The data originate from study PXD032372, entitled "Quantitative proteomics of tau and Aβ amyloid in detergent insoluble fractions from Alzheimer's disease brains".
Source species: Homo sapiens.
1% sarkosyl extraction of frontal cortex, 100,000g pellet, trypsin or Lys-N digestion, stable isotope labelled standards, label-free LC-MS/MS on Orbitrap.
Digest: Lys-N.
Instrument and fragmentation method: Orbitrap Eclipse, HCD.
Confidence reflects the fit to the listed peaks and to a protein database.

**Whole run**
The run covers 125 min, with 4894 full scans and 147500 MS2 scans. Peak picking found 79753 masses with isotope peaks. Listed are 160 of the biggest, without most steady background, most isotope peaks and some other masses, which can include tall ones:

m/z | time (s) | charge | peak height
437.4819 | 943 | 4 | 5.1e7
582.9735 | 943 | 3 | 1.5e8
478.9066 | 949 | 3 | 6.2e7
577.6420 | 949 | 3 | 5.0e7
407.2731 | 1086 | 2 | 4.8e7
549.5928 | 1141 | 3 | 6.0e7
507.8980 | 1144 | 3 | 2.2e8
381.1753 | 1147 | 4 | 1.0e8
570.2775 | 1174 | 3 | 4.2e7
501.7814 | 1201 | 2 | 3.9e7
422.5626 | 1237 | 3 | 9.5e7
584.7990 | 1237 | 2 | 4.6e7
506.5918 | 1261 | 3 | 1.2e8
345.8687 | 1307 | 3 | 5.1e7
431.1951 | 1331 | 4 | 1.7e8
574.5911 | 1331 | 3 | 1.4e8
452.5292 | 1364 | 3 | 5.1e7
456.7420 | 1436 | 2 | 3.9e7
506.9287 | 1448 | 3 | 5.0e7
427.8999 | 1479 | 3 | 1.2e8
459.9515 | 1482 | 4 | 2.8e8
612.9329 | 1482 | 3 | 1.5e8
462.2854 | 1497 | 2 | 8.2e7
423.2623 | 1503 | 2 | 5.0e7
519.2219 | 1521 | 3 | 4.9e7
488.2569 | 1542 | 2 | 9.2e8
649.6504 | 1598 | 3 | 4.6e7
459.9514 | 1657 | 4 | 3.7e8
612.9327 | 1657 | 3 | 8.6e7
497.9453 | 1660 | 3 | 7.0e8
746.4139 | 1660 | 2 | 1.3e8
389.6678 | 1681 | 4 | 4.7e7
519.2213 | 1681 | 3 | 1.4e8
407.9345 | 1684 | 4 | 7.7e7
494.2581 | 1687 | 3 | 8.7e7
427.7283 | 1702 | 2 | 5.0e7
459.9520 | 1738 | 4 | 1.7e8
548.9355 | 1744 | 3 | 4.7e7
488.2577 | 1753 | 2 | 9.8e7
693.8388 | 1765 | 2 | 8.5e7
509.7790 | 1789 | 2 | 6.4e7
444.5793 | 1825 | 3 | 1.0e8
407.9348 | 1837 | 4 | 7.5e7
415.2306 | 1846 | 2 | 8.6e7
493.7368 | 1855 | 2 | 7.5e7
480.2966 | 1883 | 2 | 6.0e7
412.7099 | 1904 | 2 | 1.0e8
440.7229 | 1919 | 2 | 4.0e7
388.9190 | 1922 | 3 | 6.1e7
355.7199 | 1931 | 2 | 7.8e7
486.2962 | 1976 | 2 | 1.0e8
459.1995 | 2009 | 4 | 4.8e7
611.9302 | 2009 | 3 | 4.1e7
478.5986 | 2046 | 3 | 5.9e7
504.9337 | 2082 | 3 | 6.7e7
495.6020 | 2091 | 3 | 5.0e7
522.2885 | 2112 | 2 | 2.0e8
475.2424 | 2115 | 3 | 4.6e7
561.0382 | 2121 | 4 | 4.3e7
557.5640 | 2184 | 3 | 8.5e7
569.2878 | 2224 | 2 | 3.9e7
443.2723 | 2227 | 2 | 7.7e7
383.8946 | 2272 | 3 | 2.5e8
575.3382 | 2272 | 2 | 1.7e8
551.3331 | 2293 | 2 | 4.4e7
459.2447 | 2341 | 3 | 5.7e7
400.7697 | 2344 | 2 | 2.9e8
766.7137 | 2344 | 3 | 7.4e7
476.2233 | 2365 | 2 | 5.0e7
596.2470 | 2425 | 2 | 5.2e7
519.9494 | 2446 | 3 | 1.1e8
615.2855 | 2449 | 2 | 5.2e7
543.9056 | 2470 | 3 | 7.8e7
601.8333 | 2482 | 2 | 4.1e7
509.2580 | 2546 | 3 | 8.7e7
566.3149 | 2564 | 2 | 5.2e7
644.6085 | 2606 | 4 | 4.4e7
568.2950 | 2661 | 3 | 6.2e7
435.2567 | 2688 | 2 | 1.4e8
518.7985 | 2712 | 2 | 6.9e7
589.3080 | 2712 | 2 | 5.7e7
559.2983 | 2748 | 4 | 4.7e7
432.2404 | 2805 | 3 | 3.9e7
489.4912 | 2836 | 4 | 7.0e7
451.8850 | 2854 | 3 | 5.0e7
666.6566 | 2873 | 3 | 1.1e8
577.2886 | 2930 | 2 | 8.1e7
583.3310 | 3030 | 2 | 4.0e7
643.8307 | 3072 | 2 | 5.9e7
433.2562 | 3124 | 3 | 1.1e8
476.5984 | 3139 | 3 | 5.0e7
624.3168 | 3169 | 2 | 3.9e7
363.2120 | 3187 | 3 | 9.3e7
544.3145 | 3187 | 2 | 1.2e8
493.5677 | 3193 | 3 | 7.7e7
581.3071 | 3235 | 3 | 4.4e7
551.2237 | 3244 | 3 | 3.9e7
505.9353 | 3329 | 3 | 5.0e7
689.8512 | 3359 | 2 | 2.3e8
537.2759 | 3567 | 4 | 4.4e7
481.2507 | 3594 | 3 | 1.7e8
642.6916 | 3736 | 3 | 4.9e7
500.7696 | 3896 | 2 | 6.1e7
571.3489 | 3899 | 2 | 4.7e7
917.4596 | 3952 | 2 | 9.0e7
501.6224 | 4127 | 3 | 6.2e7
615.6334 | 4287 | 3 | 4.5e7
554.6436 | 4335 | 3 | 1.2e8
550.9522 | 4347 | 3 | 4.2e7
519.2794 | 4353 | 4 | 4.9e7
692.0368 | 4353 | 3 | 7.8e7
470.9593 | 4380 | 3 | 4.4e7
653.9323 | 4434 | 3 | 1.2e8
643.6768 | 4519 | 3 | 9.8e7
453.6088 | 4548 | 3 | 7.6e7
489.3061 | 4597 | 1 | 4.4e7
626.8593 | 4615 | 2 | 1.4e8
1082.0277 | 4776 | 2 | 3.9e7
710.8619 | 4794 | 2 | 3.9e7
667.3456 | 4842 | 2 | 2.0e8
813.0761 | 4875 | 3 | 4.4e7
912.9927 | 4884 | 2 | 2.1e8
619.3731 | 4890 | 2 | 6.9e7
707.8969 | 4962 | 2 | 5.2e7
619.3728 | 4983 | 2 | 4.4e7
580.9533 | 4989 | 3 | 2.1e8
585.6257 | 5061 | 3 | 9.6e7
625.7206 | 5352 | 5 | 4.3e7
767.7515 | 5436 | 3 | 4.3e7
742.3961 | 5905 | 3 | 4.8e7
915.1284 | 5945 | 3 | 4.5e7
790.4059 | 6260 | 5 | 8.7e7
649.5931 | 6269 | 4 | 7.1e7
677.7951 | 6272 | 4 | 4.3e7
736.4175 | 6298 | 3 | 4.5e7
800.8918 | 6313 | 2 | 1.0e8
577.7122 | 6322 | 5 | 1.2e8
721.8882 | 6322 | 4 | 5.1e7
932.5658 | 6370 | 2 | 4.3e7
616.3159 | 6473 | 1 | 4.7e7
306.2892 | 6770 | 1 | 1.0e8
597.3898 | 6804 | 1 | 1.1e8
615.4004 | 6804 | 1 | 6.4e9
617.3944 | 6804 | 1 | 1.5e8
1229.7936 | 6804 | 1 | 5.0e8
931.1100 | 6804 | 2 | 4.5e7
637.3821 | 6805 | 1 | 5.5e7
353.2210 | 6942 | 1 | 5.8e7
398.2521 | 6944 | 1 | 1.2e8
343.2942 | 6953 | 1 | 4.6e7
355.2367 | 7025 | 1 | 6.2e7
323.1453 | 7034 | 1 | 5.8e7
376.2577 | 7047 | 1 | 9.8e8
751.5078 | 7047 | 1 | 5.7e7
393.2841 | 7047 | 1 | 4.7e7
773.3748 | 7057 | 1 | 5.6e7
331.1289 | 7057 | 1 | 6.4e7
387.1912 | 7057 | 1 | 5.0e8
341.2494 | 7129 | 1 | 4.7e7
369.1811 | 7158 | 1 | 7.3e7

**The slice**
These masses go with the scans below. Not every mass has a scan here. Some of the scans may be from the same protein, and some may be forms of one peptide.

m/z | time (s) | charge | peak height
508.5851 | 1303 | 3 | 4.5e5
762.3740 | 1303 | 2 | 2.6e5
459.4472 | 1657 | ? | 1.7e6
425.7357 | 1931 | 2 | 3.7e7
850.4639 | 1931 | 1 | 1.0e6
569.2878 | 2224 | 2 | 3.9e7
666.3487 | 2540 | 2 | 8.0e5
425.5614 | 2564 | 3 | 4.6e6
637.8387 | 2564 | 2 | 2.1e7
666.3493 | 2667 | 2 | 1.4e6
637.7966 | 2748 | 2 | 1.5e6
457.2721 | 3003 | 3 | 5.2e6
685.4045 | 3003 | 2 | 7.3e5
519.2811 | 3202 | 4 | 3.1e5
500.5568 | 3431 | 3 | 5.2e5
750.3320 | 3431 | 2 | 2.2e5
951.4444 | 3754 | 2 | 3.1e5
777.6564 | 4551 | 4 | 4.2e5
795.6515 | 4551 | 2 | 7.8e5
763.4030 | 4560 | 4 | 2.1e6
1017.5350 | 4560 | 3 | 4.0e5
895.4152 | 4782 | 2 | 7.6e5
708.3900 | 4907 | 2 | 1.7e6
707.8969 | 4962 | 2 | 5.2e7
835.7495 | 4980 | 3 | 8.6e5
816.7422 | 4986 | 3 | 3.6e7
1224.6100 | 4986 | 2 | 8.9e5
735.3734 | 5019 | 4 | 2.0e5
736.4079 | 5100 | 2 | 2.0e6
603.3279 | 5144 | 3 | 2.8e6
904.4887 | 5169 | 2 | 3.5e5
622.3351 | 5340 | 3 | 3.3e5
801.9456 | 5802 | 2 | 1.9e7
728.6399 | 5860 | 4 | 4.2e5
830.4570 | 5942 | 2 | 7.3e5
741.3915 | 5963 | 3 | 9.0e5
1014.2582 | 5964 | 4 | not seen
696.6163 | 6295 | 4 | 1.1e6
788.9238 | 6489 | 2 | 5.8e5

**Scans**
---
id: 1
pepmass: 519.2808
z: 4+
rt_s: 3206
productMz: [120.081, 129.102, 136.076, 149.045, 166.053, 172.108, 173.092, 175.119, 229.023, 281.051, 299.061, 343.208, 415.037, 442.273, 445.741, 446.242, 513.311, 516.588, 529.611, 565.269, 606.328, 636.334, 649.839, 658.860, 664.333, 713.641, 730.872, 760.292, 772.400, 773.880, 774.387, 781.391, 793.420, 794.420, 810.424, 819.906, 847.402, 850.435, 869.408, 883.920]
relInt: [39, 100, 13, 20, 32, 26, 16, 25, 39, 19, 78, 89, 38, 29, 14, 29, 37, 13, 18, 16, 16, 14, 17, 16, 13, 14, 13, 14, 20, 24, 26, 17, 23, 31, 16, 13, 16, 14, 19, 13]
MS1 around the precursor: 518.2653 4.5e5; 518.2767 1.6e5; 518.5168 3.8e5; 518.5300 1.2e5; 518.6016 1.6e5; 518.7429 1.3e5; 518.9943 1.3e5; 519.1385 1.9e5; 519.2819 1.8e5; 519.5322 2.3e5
Peaks accounted for: 172.108 y3(2+); 175.119 y1; 343.208 y3; 442.273 y4; 513.311 y5; 649.839 b12-H2O(2+); 658.860 b12(2+); 730.872 b14(2+); 772.400 b15-H2O(2+); 781.391 b15(2+)
Ranking:
1. KC(+57.02)GTLRLDLTGTSGTAVPAR, probability 90%

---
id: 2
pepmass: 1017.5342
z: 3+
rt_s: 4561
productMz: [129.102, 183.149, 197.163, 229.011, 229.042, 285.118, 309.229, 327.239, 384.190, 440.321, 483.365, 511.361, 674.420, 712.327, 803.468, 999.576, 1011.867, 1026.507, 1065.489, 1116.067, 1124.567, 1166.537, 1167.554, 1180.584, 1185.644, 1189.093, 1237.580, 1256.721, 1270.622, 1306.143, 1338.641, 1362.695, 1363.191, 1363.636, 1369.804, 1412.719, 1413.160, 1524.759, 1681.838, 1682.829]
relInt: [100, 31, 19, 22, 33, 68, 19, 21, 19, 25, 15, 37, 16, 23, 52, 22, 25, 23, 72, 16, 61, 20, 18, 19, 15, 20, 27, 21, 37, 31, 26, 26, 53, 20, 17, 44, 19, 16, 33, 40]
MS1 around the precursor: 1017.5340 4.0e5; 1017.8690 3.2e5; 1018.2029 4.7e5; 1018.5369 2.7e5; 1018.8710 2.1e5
Peaks accounted for: 285.118 y2; 309.229 b3-H2O; 327.239 b3; 384.190 y3; 440.321 b4; 483.365 a5; 511.361 b5; 674.420 b6; 712.327 y6; 803.468 b7; 999.576 b9; 1011.867 p-NH3(3+); 1026.507 y19(2+); 1065.489 y9; 1116.067 y21-NH3(2+); 1124.567 y21(2+); 1166.537 y10; 1180.584 y22-NH3(2+); 1185.644 b10; 1189.093 y22(2+); 1237.580 y11; 1256.721 b11; 1270.622 y23(2+); 1306.143 y24(2+); 1338.641 y12; 1362.695 y25(2+); 1363.191 y25(2+) isotope; 1369.804 b12; 1681.838 y16; 1682.829 y16 isotope
Ranking:
1. KVVLAYEPVWAIGTGKTATPQQAQEVHE, probability 99%

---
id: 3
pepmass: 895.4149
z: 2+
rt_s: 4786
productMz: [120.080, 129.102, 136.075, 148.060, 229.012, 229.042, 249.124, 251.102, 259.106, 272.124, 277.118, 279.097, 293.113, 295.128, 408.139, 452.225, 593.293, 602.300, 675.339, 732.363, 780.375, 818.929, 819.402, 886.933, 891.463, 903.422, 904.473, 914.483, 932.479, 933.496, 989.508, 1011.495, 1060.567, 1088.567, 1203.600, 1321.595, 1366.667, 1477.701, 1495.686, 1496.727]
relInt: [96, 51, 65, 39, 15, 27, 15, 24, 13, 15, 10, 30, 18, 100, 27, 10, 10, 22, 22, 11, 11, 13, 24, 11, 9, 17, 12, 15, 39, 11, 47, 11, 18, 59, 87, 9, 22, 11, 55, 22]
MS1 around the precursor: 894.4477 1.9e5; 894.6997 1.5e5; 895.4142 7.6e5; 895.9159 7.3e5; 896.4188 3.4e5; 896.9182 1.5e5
Peaks accounted for: 120.080 imm. F; 136.075 imm. Y; 148.060 y1; 251.102 int. DY-CO; 272.124 int. GVD; 277.118 y2-H2O; 279.097 int. DY; 293.113 int. YE; 295.128 y2; 408.139 int. DYE; 593.293 b13-H2O(2+); 602.300 b13(2+); 675.339 b7; 732.363 b8; 819.402 b9; 914.483 b10-H2O; 932.479 b10; 989.508 b11; 1060.567 a12; 1088.567 b12; 1203.600 b13; 1366.667 b14; 1477.701 b15-H2O; 1495.686 b15
Ranking:
1. KATGGPYGSLGVDYEFE, probability 99%

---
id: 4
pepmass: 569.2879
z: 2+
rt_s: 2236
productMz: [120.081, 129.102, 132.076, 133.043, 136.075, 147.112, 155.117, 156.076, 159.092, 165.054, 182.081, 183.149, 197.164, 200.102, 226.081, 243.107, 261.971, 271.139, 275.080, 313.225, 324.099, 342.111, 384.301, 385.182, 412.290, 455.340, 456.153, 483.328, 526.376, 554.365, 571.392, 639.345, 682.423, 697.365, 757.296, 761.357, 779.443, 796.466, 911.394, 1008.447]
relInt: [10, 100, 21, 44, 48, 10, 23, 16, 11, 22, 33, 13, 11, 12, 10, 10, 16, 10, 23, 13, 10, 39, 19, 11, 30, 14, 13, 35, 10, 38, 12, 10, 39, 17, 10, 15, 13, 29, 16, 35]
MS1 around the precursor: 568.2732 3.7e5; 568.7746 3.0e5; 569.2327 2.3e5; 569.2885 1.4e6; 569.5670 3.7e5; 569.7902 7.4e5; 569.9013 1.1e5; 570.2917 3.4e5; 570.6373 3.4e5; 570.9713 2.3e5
Peaks accounted for: 133.043 imm. C(cam); 136.075 imm. Y; 182.081 y1; 271.139 int. AAQ; 313.225 b3; 324.099 y2-H2O; 342.111 y2; 385.182 int. AAQN; 412.290 b4; 456.153 y3; 483.328 b5; 554.365 b6; 682.423 b7; 779.443 b8-NH3; 796.466 b8
Ranking:
1. KIAVAAQNC(+57.02)Y, probability 99%

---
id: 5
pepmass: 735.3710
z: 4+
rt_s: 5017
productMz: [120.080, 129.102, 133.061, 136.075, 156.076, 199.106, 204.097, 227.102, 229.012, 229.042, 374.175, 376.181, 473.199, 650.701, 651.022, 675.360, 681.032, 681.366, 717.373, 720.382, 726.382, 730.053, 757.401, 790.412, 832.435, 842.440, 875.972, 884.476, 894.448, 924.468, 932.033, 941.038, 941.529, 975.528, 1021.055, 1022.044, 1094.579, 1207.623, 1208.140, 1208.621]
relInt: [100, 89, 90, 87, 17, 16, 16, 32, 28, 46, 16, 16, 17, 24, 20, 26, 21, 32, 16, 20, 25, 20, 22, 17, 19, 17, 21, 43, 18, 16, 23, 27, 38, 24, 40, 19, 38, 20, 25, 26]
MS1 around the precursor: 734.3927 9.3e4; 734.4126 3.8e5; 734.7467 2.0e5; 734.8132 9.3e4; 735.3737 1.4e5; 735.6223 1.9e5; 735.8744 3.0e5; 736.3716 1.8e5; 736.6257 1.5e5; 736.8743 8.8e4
Peaks accounted for: 120.080 imm. F; 129.102 b2(2+); 133.061 y1; 136.075 imm. Y; 199.106 int. PE-CO; 204.097 y2; 227.102 int. PE; 681.032 b17(3+); 681.366 b17(3+) isotope; 720.382 b12-NH3(2+); 730.053 b18(3+); 875.972 b15-NH3(2+); 884.476 b15(2+); 941.038 b16(2+); 1094.579 b18(2+); 1207.623 b20(2+)
Ranking:
1. KKDLFEEKITHSPLTIC(+57.02)FPEYTGAN, probability 90%

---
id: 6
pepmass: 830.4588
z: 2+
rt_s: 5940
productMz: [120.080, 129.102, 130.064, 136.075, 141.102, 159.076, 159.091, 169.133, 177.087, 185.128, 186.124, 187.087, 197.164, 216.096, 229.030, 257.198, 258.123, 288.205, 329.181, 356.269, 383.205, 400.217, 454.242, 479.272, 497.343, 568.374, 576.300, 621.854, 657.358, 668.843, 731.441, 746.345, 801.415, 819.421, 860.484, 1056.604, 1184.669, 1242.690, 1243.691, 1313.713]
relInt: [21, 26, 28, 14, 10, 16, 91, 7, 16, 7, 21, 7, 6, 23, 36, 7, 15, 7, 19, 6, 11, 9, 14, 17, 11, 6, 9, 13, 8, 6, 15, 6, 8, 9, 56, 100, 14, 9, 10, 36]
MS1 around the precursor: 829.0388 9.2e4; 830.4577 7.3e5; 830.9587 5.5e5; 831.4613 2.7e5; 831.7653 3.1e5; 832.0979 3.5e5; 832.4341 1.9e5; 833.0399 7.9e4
Peaks accounted for: 136.075 imm. Y; 159.076 y2-H2O; 159.091 imm. W; 177.087 y2; 185.128 int. LA; 186.124 b1; 216.096 y3-H2O; 257.198 a2; 258.123 int. WA; 329.181 y4-H2O; 356.269 a3; 383.205 int. PVW; 400.217 y5-H2O; 454.242 int. PVWA; 479.272 b8(2+); 497.343 b4; 568.374 b5; 621.854 b10(2+); 657.358 b11(2+); 731.441 b6; 860.484 b7; 1056.604 b9; 1242.690 b10; 1243.691 b10 isotope; 1313.713 b11
Ranking:
1. (+57.02)-KVVLAYEPVWAIGTG, probability 45%
2. K(+57.02)VVLAYEPVWAIGTG, probability 35%
3. other, probability 20%

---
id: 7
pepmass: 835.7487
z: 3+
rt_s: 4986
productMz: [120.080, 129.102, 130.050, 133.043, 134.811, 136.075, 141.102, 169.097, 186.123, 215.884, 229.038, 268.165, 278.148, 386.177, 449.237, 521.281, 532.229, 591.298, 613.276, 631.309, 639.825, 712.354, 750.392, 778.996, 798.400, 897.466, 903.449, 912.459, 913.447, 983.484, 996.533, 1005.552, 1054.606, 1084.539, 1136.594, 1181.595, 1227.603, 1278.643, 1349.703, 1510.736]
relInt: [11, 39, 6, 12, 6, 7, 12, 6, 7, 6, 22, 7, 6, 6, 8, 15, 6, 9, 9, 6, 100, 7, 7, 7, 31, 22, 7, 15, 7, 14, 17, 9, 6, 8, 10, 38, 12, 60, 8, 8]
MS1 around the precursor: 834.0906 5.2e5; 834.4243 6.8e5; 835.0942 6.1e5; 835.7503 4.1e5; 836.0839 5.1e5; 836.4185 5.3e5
Peaks accounted for: 120.080 imm. F; 130.050 y1-NH3; 133.043 imm. C(cam); 136.075 imm. Y; 141.102 int. PA-CO; 169.097 int. PA; 186.123 b1; 268.165 b2-NH3; 449.237 b8(2+); 521.281 y4; 591.298 y10(2+); 631.309 y11-NH3(2+); 639.825 y11(2+); 798.400 b7; 897.466 b8; 912.459 y7; 983.484 y8; 996.533 b9; 1084.539 y9; 1181.595 y10; 1227.603 b11; 1278.643 y11
Ranking:
1. (+57.02)-KVPADTEVVC(+57.02)APPTAYIDFARQ, probability 45%
2. K(+57.02)VPADTEVVC(+57.02)APPTAYIDFARQ, probability 30%
3. KVPAD(+57.02)TEVVC(+57.02)APPTAYIDFARQ, probability 5%
4. KVPADTE(+57.02)VVC(+57.02)APPTAYIDFARQ, probability 5%
5. other, probability 15%

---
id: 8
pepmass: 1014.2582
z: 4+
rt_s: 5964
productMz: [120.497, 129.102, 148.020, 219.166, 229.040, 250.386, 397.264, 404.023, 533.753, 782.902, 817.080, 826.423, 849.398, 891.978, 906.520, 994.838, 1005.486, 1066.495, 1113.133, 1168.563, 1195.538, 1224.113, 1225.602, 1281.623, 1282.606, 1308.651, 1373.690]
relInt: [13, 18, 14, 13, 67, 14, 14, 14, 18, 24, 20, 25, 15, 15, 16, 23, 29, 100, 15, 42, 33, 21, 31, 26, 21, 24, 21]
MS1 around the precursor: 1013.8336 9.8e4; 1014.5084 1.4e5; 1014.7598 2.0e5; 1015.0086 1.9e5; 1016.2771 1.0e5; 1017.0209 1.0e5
Peaks accounted for: 533.753 y9(2+); 782.902 b14(2+); 817.080 b22(3+); 826.423 b15(2+); 1066.495 y9; 1168.563 b21(2+); 1195.538 y10; 1281.623 b23(2+); 1308.651 y11; 1373.690 b25(2+)
Ranking:
1. KQFMRQAAYQAGLASPENSEQLIIALEPEAASIYC(+57.02)R, probability 60%
2. other, probability 40%

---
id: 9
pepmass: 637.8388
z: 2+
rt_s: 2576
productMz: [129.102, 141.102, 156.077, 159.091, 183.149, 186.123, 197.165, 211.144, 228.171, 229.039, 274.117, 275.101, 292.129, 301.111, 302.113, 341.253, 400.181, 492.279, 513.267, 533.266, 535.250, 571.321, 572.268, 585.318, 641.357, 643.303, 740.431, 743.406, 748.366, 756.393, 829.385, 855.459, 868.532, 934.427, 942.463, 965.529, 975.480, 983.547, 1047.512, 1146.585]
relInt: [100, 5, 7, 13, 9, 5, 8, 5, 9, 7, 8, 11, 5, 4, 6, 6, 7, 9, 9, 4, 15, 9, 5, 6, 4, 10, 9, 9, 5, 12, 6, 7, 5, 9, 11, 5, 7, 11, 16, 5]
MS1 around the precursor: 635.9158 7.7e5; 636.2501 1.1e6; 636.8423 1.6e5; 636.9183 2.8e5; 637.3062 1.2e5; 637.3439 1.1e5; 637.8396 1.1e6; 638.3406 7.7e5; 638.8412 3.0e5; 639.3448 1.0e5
Peaks accounted for: 159.091 imm. W; 211.144 b2-NH3; 228.171 b2; 274.117 y2-H2O; 292.129 y2; 341.253 b3; 400.181 int. ADNV; 492.279 b9(2+); 535.250 y4; 585.318 b10(2+); 641.357 b6; 740.431 b7; 748.366 y6; 868.532 b8; 934.427 y8; 965.529 b9-H2O; 983.547 b9; 1047.512 y9; 1146.585 y10
Ranking:
1. KVIADNVKDWS, probability 99%

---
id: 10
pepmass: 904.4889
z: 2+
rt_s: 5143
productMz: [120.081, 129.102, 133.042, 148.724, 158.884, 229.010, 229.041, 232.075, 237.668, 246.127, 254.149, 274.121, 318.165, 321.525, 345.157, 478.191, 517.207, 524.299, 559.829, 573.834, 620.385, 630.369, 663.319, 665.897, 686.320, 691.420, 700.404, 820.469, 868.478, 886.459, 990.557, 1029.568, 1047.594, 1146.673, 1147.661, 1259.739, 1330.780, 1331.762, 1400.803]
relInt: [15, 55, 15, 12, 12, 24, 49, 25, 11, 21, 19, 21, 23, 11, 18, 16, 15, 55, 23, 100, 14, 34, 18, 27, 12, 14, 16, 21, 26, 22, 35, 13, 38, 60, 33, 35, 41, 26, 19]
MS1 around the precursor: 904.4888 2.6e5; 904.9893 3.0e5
Peaks accounted for: 133.042 imm. C(cam); 232.075 int. AC(+57.02); 246.127 int. C(+57.02)I-CO; 274.121 int. C(+57.02)I; 318.165 y3; 345.157 int. IAC(+57.02); 478.191 y4; 524.299 b11(2+); 573.834 b12(2+); 620.385 b6; 630.369 b13(2+); 665.897 b14(2+); 691.420 b7; 820.469 b8; 990.557 b10; 1029.568 b11-H2O; 1047.594 b11; 1146.673 b12; 1259.739 b13; 1330.780 b14
Ranking:
1. KVAHALAEGLGVIAC(+57.02)IGE, probability 99%

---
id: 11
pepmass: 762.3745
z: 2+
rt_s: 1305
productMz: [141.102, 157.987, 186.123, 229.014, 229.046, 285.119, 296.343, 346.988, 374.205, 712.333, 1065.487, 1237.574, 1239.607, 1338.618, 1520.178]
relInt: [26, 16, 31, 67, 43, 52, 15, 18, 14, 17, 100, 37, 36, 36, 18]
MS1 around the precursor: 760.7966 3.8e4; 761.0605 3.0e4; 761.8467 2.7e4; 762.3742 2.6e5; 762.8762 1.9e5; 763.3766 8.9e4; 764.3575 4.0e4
Relative to scan 2, this peptide measures about 1526.85 Da lighter. The peaks in common include that scan's y2, y6, y9, y11 and y12.
Peaks accounted for: 186.123 b2; 285.119 y2; 712.333 y6; 1065.487 y9; 1237.574 y11; 1338.618 y12
Ranking:
1. GKTATPQQAQEVHE, probability 90%

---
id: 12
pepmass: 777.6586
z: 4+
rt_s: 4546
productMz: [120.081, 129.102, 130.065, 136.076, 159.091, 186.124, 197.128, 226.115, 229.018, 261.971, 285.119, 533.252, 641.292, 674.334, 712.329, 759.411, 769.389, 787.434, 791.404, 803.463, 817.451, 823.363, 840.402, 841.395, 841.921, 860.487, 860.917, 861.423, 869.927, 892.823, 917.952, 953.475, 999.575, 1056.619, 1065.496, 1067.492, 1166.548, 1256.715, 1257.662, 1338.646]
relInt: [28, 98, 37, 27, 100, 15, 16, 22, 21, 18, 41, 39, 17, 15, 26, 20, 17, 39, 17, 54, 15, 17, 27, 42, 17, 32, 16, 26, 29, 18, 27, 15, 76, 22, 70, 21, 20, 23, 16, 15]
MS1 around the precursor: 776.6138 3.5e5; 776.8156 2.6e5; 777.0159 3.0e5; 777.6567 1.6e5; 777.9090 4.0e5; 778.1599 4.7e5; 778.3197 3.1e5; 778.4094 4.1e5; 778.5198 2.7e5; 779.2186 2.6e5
Peaks accounted for: 136.076 imm. Y; 159.091 imm. W; 197.128 int. PV; 285.119 y2; 533.252 y9(2+); 641.292 y5; 712.329 y6; 803.463 b7; 823.363 y7-NH3; 841.395 y15(2+); 860.917 y16-H2O(2+); 861.423 y16-NH3(2+); 869.927 y16(2+); 917.952 y17-NH3(2+); 953.475 y18-NH3(2+); 999.575 b9; 1065.496 y9; 1166.548 y10; 1256.715 b11; 1338.646 y12
Ranking:
1. KVVLAYEPVWAIGTGK(+57.02)TATPQQAQEVHE, probability 35%
2. other, probability 65%

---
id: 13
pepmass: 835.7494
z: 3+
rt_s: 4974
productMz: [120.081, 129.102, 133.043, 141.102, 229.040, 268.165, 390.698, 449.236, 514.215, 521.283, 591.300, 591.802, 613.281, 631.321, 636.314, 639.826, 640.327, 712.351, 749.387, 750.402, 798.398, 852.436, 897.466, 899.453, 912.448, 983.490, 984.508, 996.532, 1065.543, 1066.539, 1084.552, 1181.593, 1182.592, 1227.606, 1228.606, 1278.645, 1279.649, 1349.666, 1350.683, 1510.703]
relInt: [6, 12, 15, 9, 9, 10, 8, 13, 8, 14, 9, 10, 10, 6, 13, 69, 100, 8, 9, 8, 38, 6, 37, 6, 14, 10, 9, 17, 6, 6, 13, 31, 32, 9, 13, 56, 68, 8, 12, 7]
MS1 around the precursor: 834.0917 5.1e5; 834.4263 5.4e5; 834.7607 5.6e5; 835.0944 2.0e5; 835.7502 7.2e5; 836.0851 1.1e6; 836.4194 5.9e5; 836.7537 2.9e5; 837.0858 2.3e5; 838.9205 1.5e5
Peaks accounted for: 120.081 imm. F; 133.043 imm. C(cam); 268.165 b2-NH3; 390.698 b7-H2O(2+); 449.236 b8(2+); 514.215 int. PADTE; 521.283 y4; 591.300 y10(2+); 591.802 y10(2+) isotope; 613.281 int. PADTEV; 636.314 y5; 639.826 y11(2+); 640.327 y11(2+) isotope; 749.387 y6; 798.398 b7; 897.466 b8; 912.448 y7; 983.490 y8; 996.532 b9; 1084.552 y9; 1181.593 y10; 1182.592 y10 isotope; 1227.606 b11; 1228.606 b11 isotope; 1278.645 y11; 1279.649 y11 isotope
Ranking:
1. (+57.02)-KVPADTEVVC(+57.02)APPTAYIDFARQ, probability 20%
2. KVPAD(+57.02)TEVVC(+57.02)APPTAYIDFARQ, probability 20%
3. KVPADTE(+57.02)VVC(+57.02)APPTAYIDFARQ, probability 20%
4. K(+57.02)VPADTEVVC(+57.02)APPTAYIDFARQ, probability 5%
5. other, probability 35%

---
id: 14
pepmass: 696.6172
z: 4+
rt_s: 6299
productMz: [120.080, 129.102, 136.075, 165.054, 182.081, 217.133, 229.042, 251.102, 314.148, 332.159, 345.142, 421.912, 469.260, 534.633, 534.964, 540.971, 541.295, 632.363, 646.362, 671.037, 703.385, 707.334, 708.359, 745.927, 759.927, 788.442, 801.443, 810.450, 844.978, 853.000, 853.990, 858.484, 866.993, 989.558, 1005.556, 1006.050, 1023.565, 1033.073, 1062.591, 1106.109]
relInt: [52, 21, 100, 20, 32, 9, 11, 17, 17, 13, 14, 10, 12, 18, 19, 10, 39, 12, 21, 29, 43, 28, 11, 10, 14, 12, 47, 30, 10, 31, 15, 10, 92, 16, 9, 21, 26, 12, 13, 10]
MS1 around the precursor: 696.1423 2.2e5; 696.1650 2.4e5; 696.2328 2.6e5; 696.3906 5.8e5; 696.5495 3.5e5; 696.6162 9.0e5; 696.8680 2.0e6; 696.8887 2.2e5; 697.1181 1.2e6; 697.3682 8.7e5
Peaks accounted for: 120.080 imm. F; 136.075 imm. Y; 182.081 y1; 314.148 int. PFS-H2O; 332.159 int. PFS; 345.142 y2; 469.260 b13(3+); 541.295 b10(2+); 646.362 b12(2+); 703.385 b13(2+); 707.334 int. PFSFID; 759.927 b14(2+); 801.443 b15-H2O(2+); 810.450 b15(2+); 858.484 b16-NH3(2+); 866.993 b16(2+); 1023.565 b19-H2O(2+); 1106.109 b20(2+)
Ranking:
1. KRAAAPDRTNPLNITLPFSFIDYY, probability 90%

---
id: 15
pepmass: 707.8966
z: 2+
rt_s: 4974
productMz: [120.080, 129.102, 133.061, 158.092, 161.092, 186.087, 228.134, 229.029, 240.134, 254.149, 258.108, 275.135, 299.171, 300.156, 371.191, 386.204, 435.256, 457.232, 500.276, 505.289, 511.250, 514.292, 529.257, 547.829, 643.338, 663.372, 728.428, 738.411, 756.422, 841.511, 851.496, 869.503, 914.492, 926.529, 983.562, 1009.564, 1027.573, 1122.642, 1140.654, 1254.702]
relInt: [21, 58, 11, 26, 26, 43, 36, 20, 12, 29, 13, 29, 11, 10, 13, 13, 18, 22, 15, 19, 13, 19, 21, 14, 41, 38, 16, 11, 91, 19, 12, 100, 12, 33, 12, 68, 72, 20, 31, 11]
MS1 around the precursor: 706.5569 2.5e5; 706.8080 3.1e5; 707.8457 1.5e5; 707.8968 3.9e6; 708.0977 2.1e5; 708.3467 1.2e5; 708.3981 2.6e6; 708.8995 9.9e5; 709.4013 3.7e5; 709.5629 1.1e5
Peaks accounted for: 158.092 int. NA-CO; 161.092 y2; 186.087 int. NA; 228.134 int. LN; 240.134 b2-NH3; 258.108 y3-NH3; 275.135 y3; 299.171 int. LNA; 300.156 int. LGE; 371.191 y4-NH3; 386.204 int. QSLG; 435.256 b8(2+); 505.289 b10-H2O(2+); 514.292 b5; 529.257 y6-NH3; 643.338 b6; 663.372 b13(2+); 728.428 a7; 738.411 b7-H2O; 756.422 b7; 841.511 a8; 851.496 b8-H2O; 869.503 b8; 926.529 b9; 1009.564 b10-H2O; 1027.573 b10; 1122.642 b11-H2O; 1140.654 b11; 1254.702 b12
Ranking:
1. KQSLGELIGTLNAA, probability 99%

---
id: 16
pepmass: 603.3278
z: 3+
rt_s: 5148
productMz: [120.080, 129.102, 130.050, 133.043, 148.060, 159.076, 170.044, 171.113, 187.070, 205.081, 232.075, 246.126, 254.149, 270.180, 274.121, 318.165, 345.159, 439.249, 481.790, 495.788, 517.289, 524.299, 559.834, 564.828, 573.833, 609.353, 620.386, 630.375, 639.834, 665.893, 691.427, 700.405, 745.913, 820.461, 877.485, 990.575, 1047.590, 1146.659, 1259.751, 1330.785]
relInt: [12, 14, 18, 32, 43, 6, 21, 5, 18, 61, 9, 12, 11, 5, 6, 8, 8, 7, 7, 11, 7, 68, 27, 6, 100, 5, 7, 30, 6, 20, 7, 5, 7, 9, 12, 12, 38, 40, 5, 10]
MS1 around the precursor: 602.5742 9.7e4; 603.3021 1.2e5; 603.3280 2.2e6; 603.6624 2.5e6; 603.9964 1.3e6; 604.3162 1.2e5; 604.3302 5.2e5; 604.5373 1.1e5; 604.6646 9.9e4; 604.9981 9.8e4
The same neutral mass as scan 10, at another charge and at about the same time. Recurring here: scan 10's b11(2+), b12, b12(2+), b13, b13(2+), b14, b14(2+) and y3.
Peaks accounted for: 130.050 y1-H2O; 133.043 imm. C(cam); 148.060 y1; 171.113 int. VA; 187.070 y2-H2O; 205.081 y2; 232.075 int. AC(+57.02); 246.126 int. C(+57.02)I-CO; 270.180 int. LGV; 274.121 int. C(+57.02)I; 318.165 y3; 345.159 int. IAC(+57.02); 439.249 b9(2+); 495.788 b10(2+); 524.299 b11(2+); 564.828 b12-H2O(2+); 573.833 b12(2+); 620.386 b6; 630.375 b13(2+); 665.893 b14(2+); 691.427 b7; 745.913 b15(2+); 820.461 b8; 877.485 b9; 990.575 b10; 1047.590 b11; 1146.659 b12; 1259.751 b13; 1330.785 b14
Ranking:
1. KVAHALAEGLGVIAC(+57.02)IGE, probability 99%

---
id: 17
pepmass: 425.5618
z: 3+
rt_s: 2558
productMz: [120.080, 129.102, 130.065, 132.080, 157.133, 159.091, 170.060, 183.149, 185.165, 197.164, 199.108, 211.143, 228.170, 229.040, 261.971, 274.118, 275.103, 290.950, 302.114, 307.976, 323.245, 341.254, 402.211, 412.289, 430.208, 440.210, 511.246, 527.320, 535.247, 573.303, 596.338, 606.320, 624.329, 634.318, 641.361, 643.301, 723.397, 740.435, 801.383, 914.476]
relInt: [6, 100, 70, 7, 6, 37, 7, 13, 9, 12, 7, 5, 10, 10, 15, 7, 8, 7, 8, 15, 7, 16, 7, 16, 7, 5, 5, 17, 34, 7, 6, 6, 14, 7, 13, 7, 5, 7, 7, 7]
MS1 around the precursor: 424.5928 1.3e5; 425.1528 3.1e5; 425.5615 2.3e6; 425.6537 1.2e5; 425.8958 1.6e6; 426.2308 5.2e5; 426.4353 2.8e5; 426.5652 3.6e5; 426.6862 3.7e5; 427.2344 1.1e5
Same neutral mass as scan 9, at another charge and at about the same time. The peaks in common include scan 9's b2, b3, b6, b7 and y4.
Peaks accounted for: 159.091 imm. W; 211.143 b2-NH3; 228.170 b2; 274.118 y2-H2O; 323.245 b3-H2O; 341.254 b3; 412.289 b4; 430.208 int. KDW; 527.320 b5; 535.247 y4; 624.329 b6-NH3; 634.318 y5; 641.361 b6; 723.397 b7-NH3; 740.435 b7
Ranking:
1. KVIADNVKDWS, probability 99%

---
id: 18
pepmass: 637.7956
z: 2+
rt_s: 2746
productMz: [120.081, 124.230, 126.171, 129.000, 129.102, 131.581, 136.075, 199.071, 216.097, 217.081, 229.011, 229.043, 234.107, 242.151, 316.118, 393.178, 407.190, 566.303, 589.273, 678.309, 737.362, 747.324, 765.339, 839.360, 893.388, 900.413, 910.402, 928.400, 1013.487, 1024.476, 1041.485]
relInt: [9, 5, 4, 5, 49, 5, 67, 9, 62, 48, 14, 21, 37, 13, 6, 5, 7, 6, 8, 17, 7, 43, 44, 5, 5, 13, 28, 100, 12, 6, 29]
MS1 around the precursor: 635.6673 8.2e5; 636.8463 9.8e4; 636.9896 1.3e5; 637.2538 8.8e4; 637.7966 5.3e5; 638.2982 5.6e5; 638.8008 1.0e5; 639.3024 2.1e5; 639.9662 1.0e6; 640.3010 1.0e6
Peaks accounted for: 136.075 imm. Y; 216.097 y2-H2O; 217.081 y2-NH3; 234.107 y2; 242.151 int. IQ; 393.178 int. AASY; 407.190 b3; 678.309 b6; 747.324 b7-H2O; 765.339 b7; 928.400 b8; 1013.487 a9; 1041.485 b9
Ranking:
1. KYDEAASYIQS, probability 99%

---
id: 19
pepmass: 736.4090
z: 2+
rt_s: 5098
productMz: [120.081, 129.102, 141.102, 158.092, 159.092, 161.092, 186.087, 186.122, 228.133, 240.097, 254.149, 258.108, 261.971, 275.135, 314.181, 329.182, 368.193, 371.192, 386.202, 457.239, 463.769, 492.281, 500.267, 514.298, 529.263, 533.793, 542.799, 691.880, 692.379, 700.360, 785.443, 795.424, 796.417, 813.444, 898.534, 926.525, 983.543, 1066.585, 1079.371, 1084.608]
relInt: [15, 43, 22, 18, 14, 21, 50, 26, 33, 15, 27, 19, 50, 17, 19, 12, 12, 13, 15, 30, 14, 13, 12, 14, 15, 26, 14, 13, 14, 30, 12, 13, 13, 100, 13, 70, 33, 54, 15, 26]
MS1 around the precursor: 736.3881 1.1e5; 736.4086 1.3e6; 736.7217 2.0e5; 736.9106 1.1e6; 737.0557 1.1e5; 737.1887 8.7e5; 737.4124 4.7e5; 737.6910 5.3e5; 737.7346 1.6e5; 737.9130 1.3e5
Relative to scan 15, this peptide measures about 57.02 Da heavier. Shared peaks include that scan's y2 and y3. Shifted by that mass, divided by the ion's charge: that scan's b6 to 700.360, b7 to 813.444, b8 to 926.525, b8(2+) to 463.769, b9 to 983.543.
Peaks accounted for: 158.092 int. NA-CO; 161.092 y2; 186.087 int. NA; 186.122 b1; 228.133 int. LN; 258.108 y3-NH3; 275.135 y3; 314.181 b2; 329.182 int. QSL; 371.192 y4-NH3; 386.202 int. QSLG; 463.769 b8(2+); 492.281 b9(2+); 514.298 b4; 529.263 y6-NH3; 533.793 b10-H2O(2+); 542.799 b10(2+); 691.880 b13(2+); 692.379 b13(2+) isotope; 700.360 b6; 795.424 b7-H2O; 796.417 b7-NH3; 813.444 b7; 898.534 a8; 926.525 b8; 983.543 b9; 1066.585 b10-H2O; 1084.608 b10
Ranking:
1. (+57.02)-KQSLGELIGTLNAA, probability 60%
2. K(+57.02)QSLGELIGTLNAA, probability 20%
3. KQSLGE(+57.02)LIGTLNAA, probability 5%
4. other, probability 15%

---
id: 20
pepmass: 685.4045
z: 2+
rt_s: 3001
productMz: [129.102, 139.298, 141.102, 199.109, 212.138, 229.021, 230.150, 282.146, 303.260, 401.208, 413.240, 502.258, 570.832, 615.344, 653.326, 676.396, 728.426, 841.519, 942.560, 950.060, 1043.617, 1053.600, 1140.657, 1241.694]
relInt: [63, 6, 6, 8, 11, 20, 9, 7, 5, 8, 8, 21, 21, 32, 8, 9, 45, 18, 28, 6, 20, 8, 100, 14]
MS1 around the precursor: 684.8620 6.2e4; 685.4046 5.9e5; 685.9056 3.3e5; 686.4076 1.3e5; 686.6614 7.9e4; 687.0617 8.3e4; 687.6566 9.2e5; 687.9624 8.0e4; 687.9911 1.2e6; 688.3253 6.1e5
Peaks accounted for: 199.109 int. TP; 212.138 b2-H2O; 230.150 b2; 401.208 y3; 413.240 int. PTTI; 502.258 y4; 570.832 y10(2+); 615.344 y5; 676.396 p-H2O(2+); 728.426 y6; 841.519 y7; 942.560 y8; 1043.617 y9; 1140.657 y10; 1241.694 y11
Ranking:
1. KTPTTILLTPER, probability 99%

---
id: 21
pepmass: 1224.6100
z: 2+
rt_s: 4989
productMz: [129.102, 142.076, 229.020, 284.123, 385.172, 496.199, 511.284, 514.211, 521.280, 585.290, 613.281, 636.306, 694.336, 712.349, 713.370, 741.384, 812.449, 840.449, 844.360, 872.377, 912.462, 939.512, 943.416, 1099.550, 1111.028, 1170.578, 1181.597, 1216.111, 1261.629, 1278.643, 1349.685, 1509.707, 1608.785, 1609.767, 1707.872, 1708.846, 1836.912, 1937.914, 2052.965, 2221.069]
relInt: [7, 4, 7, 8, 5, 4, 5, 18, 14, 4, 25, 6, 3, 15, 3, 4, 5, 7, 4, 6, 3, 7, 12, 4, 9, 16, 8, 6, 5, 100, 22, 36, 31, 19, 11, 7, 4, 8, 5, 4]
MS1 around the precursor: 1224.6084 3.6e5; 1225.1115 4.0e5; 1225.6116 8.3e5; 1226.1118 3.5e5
Peaks accounted for: 284.123 int. PAD; 385.172 int. PADT; 511.284 b5; 514.211 int. PADTE; 521.280 y4; 613.281 int. PADTEV; 636.306 y5; 741.384 b7; 812.449 a8; 840.449 b8; 912.462 y7; 939.512 b9; 1099.550 b10; 1111.028 y20(2+); 1170.578 b11; 1181.597 y10; 1216.111 p-NH3(2+); 1261.629 y11-NH3; 1278.643 y11; 1349.685 y12; 1509.707 y13; 1608.785 y14; 1707.872 y15; 1836.912 y16; 1937.914 y17; 2052.965 y18; 2221.069 y20
Ranking:
1. KVPADTEVVC(+57.02)APPTAYIDFARQ, probability 99%

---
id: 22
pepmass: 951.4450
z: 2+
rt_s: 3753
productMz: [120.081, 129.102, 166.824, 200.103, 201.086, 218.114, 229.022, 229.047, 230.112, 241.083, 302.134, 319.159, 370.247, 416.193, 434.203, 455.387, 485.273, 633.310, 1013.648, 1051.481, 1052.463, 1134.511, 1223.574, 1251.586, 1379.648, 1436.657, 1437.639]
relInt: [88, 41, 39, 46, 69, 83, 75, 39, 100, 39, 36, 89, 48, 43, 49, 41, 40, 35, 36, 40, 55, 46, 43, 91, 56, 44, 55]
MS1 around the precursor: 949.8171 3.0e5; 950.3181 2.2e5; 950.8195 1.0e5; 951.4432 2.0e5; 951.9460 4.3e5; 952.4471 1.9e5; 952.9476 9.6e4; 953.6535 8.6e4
Peaks accounted for: 120.081 imm. F; 200.103 y2-H2O; 201.086 y2-NH3; 218.114 y2; 230.112 int. TQ; 302.134 y3-NH3; 319.159 y3; 370.247 b4; 434.203 int. GFTQ; 485.273 b5; 633.310 y7-H2O; 1051.481 b11; 1134.511 b12-H2O; 1251.586 b13; 1379.648 b15; 1436.657 b16
Ranking:
1. KAAVN(+0.98)GYSGSDTVGAGFTQA, probability 85%
2. other, probability 15%

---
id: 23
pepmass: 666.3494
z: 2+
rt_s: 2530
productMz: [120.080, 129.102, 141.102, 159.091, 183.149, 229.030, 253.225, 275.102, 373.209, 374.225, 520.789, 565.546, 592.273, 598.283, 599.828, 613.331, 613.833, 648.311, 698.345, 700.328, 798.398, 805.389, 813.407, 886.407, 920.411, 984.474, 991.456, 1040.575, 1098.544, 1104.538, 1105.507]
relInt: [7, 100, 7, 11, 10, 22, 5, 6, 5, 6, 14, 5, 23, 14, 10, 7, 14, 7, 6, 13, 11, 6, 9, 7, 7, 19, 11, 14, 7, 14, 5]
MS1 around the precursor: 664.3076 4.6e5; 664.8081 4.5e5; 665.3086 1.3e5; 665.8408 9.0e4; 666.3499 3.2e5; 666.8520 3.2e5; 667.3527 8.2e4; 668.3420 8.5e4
Peaks accounted for: 159.091 imm. W; 520.789 b9(2+); 592.273 y4; 613.833 b10(2+); 805.389 y6; 920.411 y7; 991.456 y8; 1040.575 b9; 1104.538 y9
Ranking:
1. KVIADNVKD(+57.02)WS, probability 40%
2. KVIADNVK(+57.02)DWS, probability 35%
3. other, probability 25%

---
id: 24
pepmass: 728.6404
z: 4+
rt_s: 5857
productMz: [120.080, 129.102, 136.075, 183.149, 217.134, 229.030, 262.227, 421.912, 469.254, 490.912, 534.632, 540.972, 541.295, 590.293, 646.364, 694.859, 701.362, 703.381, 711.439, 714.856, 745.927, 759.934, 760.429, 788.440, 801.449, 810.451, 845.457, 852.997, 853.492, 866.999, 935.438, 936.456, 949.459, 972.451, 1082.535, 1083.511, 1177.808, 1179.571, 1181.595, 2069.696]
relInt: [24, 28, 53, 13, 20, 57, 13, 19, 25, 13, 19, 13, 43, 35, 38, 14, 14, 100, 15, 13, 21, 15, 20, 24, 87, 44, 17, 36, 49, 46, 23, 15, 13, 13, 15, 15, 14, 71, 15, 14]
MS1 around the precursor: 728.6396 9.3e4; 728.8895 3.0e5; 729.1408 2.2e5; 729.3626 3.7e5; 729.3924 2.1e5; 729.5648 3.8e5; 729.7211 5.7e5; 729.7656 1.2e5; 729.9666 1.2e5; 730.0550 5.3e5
Relative to scan 14, this peptide measures about 128.09 Da heavier. The peaks in common include scan 14's b10(2+), b12(2+), b13(2+), b13(3+), b14(2+), b15(2+) and b16(2+).
Peaks accounted for: 120.080 imm. F; 129.102 y1-H2O; 136.075 imm. Y; 469.254 b13(3+); 541.295 b10(2+); 590.293 y9(2+); 646.364 b12(2+); 701.362 y5; 703.381 b13(2+); 759.934 b14(2+); 760.429 b14(2+) isotope; 801.449 b15-H2O(2+); 810.451 b15(2+); 866.999 b16(2+); 935.438 y7; 1082.535 y8; 1179.571 y9
Ranking:
1. KRAAAPDRTNPLNITLPFSFIDYYK, probability 90%

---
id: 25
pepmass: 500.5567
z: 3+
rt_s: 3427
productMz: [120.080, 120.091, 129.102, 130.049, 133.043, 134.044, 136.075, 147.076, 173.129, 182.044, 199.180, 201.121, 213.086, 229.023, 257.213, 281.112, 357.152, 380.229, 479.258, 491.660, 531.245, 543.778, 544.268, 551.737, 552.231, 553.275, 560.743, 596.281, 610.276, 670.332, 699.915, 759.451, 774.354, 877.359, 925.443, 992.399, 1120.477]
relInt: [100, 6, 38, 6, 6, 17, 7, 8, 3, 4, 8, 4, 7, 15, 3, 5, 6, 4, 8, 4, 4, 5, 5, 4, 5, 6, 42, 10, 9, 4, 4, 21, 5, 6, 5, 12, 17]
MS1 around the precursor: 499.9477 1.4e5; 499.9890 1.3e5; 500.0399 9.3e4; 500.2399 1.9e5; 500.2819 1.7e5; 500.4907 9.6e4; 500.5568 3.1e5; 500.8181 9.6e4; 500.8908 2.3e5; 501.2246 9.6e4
Peaks accounted for: 120.080 imm. F; 133.043 imm. C(cam); 134.044 y1; 281.112 y2; 551.737 b9-H2O(2+); 552.231 b9-NH3(2+); 560.743 b9(2+); 610.276 b10(2+); 1120.477 b9
Ranking:
1. KDGTRWC(+57.02)TDVFD, probability 90%

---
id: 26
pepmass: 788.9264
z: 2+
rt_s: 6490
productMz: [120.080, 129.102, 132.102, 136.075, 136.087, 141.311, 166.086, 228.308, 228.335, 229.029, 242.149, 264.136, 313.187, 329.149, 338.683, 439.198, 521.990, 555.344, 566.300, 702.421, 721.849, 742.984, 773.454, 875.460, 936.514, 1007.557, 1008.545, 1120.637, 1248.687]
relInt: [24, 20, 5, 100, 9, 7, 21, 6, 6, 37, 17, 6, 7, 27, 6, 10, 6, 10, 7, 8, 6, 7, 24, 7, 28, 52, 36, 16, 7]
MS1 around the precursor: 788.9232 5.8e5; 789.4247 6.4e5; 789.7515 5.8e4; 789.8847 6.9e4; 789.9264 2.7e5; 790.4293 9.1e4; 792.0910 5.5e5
Peaks accounted for: 120.080 imm. F; 136.075 imm. Y; 166.086 y1; 242.149 int. LQ; 313.187 int. ALQ; 329.149 y2; 439.198 y3-H2O; 555.344 b5; 702.421 b6; 773.454 b7; 936.514 b8; 1007.557 b9; 1120.637 b10; 1248.687 b11
Ranking:
1. KALEIFAYALQYF, probability 90%

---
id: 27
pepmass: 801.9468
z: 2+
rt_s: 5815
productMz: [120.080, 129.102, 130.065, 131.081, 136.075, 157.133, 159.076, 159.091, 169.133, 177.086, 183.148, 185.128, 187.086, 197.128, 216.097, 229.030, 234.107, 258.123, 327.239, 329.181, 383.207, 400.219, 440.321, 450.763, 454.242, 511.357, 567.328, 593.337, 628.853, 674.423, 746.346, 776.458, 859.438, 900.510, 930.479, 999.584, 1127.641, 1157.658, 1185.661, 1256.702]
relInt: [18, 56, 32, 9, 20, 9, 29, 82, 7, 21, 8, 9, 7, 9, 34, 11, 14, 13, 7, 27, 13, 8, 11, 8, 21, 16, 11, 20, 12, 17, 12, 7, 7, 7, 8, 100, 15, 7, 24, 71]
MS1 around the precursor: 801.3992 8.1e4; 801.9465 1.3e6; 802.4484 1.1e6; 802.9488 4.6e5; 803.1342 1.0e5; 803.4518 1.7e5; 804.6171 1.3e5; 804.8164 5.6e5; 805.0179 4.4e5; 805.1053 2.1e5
Relative to scan 2, this peptide measures about 1447.70 Da lighter. The peaks in common include scan 2's b3, b4, b5, b6, b9, b10 and b11.
Peaks accounted for: 136.075 imm. Y; 157.133 int. LA-CO; 159.076 y2-H2O; 159.091 imm. W; 169.133 int. PV-CO; 177.086 y2; 185.128 int. LA; 197.128 int. PV; 216.097 y3-H2O; 234.107 y3; 258.123 int. WA; 327.239 b3; 329.181 y4-H2O; 383.207 int. PVW; 400.219 y5-H2O; 440.321 b4; 450.763 b8(2+); 454.242 int. PVWA; 511.357 b5; 567.328 int. PVWAI; 593.337 b10(2+); 628.853 b11(2+); 674.423 b6; 900.510 b8; 999.584 b9; 1185.661 b10; 1256.702 b11
Ranking:
1. KVVLAYEPVWAIGTG, probability 99%

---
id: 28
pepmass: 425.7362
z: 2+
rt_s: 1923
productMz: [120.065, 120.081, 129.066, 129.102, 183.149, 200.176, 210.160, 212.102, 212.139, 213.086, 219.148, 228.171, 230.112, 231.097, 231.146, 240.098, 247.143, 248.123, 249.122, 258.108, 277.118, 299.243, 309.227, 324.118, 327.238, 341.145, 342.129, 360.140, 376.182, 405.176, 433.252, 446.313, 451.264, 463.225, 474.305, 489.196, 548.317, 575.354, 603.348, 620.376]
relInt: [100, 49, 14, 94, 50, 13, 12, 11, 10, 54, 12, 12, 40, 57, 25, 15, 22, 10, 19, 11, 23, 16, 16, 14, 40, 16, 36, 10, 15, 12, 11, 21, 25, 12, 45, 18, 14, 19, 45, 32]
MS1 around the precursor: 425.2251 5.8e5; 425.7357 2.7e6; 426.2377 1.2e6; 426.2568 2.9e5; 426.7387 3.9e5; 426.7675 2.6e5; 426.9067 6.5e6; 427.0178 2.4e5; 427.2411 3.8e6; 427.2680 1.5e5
Peaks accounted for: 120.065 y1; 120.081 imm. F; 200.176 a2; 210.160 b2-H2O; 219.148 int. VF-CO; 228.171 b2; 230.112 y2-H2O; 231.097 y2-NH3; 240.098 int. EQ-H2O; 247.143 int. VF; 248.123 y2; 249.122 int. FE-CO; 258.108 int. EQ; 277.118 int. FE; 299.243 a3; 309.227 b3-H2O; 327.238 b3; 360.140 y3-NH3; 376.182 int. VFE; 405.176 int. FEQ; 446.313 a4; 474.305 b4; 575.354 a5; 603.348 b5
Ranking:
1. KVVFEQT, probability 90%

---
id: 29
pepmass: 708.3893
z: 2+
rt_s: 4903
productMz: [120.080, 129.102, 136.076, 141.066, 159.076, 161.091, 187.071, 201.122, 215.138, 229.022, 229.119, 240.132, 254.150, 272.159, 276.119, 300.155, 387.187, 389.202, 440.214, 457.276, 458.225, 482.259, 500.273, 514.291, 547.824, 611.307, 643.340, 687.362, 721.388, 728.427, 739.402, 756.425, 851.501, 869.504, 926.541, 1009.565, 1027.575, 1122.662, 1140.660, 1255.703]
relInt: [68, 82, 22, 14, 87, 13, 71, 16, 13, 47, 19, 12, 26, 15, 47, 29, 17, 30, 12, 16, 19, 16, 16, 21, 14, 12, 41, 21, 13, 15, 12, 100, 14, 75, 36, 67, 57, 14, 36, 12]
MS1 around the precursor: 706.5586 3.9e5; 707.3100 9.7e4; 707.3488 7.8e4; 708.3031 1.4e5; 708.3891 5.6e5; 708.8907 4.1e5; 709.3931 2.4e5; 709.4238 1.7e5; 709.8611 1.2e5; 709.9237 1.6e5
Relative to scan 15, this peptide measures about 0.99 Da heavier. Recurring here: scan 15's b6, b7, b8, b10, b11 and y2. Shifted by that mass: that scan's y3 to 276.119.
Peaks accounted for: 141.066 int. GT-H2O; 159.076 int. GT; 161.091 y2; 187.071 int. GE; 201.122 int. SL; 215.138 int. TL; 229.119 int. LN(+0.98); 240.132 b2-NH3; 254.150 int. IGT-H2O; 272.159 int. IGT; 276.119 y3; 300.155 int. LGE; 387.187 int. SLGE; 389.202 y4; 457.276 b4; 643.340 b6; 728.427 a7; 739.402 b7-NH3; 756.425 b7; 851.501 b8-H2O; 869.504 b8; 1009.565 b10-H2O; 1027.575 b10; 1140.660 b11
Ranking:
1. KQSLGELIGTLN(+0.98)AA, probability 98%

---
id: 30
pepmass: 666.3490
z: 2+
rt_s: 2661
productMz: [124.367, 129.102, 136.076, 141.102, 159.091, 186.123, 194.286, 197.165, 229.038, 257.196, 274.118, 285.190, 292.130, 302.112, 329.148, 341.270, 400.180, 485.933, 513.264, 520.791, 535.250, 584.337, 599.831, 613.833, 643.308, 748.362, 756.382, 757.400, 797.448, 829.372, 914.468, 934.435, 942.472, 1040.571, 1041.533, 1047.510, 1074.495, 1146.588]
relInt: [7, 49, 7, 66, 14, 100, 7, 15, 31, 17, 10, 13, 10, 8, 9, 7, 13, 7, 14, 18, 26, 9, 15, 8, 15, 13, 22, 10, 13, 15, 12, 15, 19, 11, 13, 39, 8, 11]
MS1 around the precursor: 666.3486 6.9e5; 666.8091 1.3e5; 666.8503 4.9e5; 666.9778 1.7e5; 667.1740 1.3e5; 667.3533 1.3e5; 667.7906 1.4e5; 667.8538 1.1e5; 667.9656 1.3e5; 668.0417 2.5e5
Relative to scan 17, this peptide measures about 57.02 Da heavier. Shared peaks include that scan's y4. Moved by the same mass: that scan's b2 to 285.190, b5 to 584.337, b7 to 797.448.
Peaks accounted for: 159.091 imm. W; 186.123 b1; 257.196 a2; 274.118 y2-H2O; 285.190 b2; 292.130 y2; 302.112 int. DW; 329.148 int. DNV; 400.180 int. ADNV; 520.791 b9(2+); 535.250 y4; 584.337 b5; 613.833 b10(2+); 748.362 y6; 797.448 b7; 934.435 y8; 1040.571 b9; 1047.510 y9; 1146.588 y10
Ranking:
1. (+57.02)-KVIADNVKDWS, probability 75%
2. K(+57.02)VIADNVKDWS, probability 15%

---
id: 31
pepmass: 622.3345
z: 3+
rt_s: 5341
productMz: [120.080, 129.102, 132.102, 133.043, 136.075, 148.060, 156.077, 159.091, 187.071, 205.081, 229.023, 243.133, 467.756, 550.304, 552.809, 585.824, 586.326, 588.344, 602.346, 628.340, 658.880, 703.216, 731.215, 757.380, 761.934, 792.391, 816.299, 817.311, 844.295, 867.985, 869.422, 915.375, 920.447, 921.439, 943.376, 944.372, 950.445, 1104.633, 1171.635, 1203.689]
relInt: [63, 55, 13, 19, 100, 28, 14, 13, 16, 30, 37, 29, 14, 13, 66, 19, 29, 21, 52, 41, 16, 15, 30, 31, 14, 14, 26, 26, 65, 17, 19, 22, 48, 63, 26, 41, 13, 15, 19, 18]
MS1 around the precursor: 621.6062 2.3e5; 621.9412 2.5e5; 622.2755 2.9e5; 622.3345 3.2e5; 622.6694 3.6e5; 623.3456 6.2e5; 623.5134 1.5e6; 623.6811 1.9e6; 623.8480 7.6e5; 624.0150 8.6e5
Peaks accounted for: 133.043 imm. C(cam); 148.060 y1; 187.071 y2-H2O; 205.081 y2; 467.756 b9(2+); 552.809 b11(2+); 602.346 b12(2+); 658.880 b13(2+); 1104.633 b11; 1203.689 b12
Ranking:
1. KVAH(+57.02)ALAEGLGVIAC(+57.02)IGE, probability 25%
2. KVAHALAE(+57.02)GLGVIAC(+57.02)IGE, probability 10%
3. other, probability 65%

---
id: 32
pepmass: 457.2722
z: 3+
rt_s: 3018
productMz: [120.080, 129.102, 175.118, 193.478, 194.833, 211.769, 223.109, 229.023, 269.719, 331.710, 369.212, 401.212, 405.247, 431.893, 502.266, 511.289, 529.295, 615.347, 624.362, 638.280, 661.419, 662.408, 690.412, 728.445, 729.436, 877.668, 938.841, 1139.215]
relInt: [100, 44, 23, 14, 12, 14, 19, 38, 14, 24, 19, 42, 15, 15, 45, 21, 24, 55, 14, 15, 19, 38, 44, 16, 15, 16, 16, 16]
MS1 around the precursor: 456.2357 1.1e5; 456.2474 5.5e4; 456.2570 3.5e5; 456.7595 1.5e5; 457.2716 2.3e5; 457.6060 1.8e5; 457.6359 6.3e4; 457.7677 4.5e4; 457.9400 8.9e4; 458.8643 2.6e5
Same neutral mass as scan 20, at another charge and at about the same time. Shared peaks include scan 20's y3, y4 and y5.
Peaks accounted for: 175.118 y1; 401.212 y3; 502.266 y4; 511.289 b5-H2O; 529.295 b5; 615.347 y5; 624.362 b6-H2O
Ranking:
1. KTPTTILLTPER, probability 90%

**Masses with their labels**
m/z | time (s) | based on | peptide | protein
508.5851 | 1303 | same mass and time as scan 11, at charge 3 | GKTATPQQAQEVHE | TPI1
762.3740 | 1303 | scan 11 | GKTATPQQAQEVHE | TPI1
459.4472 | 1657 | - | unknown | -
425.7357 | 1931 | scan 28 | KVVFEQT | TPI1
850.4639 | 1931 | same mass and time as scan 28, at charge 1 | KVVFEQT | TPI1
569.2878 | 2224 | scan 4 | KIAVAAQNC(+57.02)Y | TPI1
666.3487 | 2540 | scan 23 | KVIADNVKD(+57.02)WS (only a guess) | TPI1, if the peptide is right
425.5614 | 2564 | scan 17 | KVIADNVKDWS | TPI1
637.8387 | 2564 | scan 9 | KVIADNVKDWS | TPI1
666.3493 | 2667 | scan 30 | (+57.02)-KVIADNVKDWS (site uncertain) | TPI1
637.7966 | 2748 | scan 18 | KYDEAASYIQS | GNAI2
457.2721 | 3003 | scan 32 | KTPTTILLTPER | HSPA12A
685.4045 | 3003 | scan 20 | KTPTTILLTPER | HSPA12A
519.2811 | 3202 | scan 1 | KC(+57.02)GTLRLDLTGTSGTAVPAR | HSPA12A
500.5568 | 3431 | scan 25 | KDGTRWC(+57.02)TDVFD | HSPA12A
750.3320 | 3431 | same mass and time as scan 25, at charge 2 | KDGTRWC(+57.02)TDVFD | HSPA12A
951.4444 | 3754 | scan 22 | KAAVN(+0.98)GYSGSDTVGAGFTQA | HSPA12A
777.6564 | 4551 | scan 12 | KVVLAYEPVWAIGTGK(+57.02)TATPQQAQEVHE (only a guess) | TPI1, if the peptide is right
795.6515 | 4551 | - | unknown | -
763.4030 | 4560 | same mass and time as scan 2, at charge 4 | KVVLAYEPVWAIGTGKTATPQQAQEVHE | TPI1
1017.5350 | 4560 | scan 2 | KVVLAYEPVWAIGTGKTATPQQAQEVHE | TPI1
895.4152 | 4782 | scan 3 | KATGGPYGSLGVDYEFE | HSPA12A
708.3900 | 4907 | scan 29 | KQSLGELIGTLN(+0.98)AA | TPI1
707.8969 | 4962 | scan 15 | KQSLGELIGTLNAA | TPI1
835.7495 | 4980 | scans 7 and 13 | (+57.02)-KVPADTEVVC(+57.02)APPTAYIDFARQ (site uncertain) | TPI1
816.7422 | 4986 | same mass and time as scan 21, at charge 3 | KVPADTEVVC(+57.02)APPTAYIDFARQ | TPI1
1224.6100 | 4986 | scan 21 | KVPADTEVVC(+57.02)APPTAYIDFARQ | TPI1
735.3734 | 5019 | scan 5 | KKDLFEEKITHSPLTIC(+57.02)FPEYTGAN | GNAI2
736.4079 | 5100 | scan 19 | (+57.02)-KQSLGELIGTLNAA (site uncertain) | TPI1
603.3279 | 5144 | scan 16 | KVAHALAEGLGVIAC(+57.02)IGE | TPI1
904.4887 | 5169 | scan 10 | KVAHALAEGLGVIAC(+57.02)IGE | TPI1
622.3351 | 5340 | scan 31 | KVAH(+57.02)ALAEGLGVIAC(+57.02)IGE (only a guess) | TPI1, if the peptide is right
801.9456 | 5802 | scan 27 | KVVLAYEPVWAIGTG | TPI1
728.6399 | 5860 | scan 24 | KRAAAPDRTNPLNITLPFSFIDYYK | HSPA12A
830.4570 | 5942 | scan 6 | (+57.02)-KVVLAYEPVWAIGTG (site uncertain) | TPI1
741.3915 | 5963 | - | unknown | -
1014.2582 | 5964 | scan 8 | KQFMRQAAYQAGLASPENSEQLIIALEPEAASIYC(+57.02)R (uncertain) | HSPA12A, if the peptide is right
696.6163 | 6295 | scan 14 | KRAAAPDRTNPLNITLPFSFIDYY | HSPA12A
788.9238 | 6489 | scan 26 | KALEIFAYALQYF | HSPA12A

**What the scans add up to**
- Scans 1, 3, 14, 20, 22, 24, 25, 26 and 32: 8 peptides of Heat shock 70 kDa protein 12A (HSPA12A, O43301). These scans cover residues 98-109, 164-176, 260-279, 340-356, 390-414, 558-569 and 620-639 of its 675 residues. Scan 8 may belong here too.
- Scans 2, 4, 6, 7, 9, 10, 11, 15, 16, 17, 19, 21, 27, 28, 29 and 30: 9 peptides of Triosephosphate isomerase (TPI1, P60174). These scans cover residues 19-54, 59-68, 113-130 and 142-187 of its 249 residues. Scans 12, 13, 23 and 31 may belong here too.
- Scans 5 and 18: 2 peptides of Guanine nucleotide-binding protein G(i) subunit alpha-2 (GNAI2, P04899). These scans cover residues 271-306 of its 355 residues.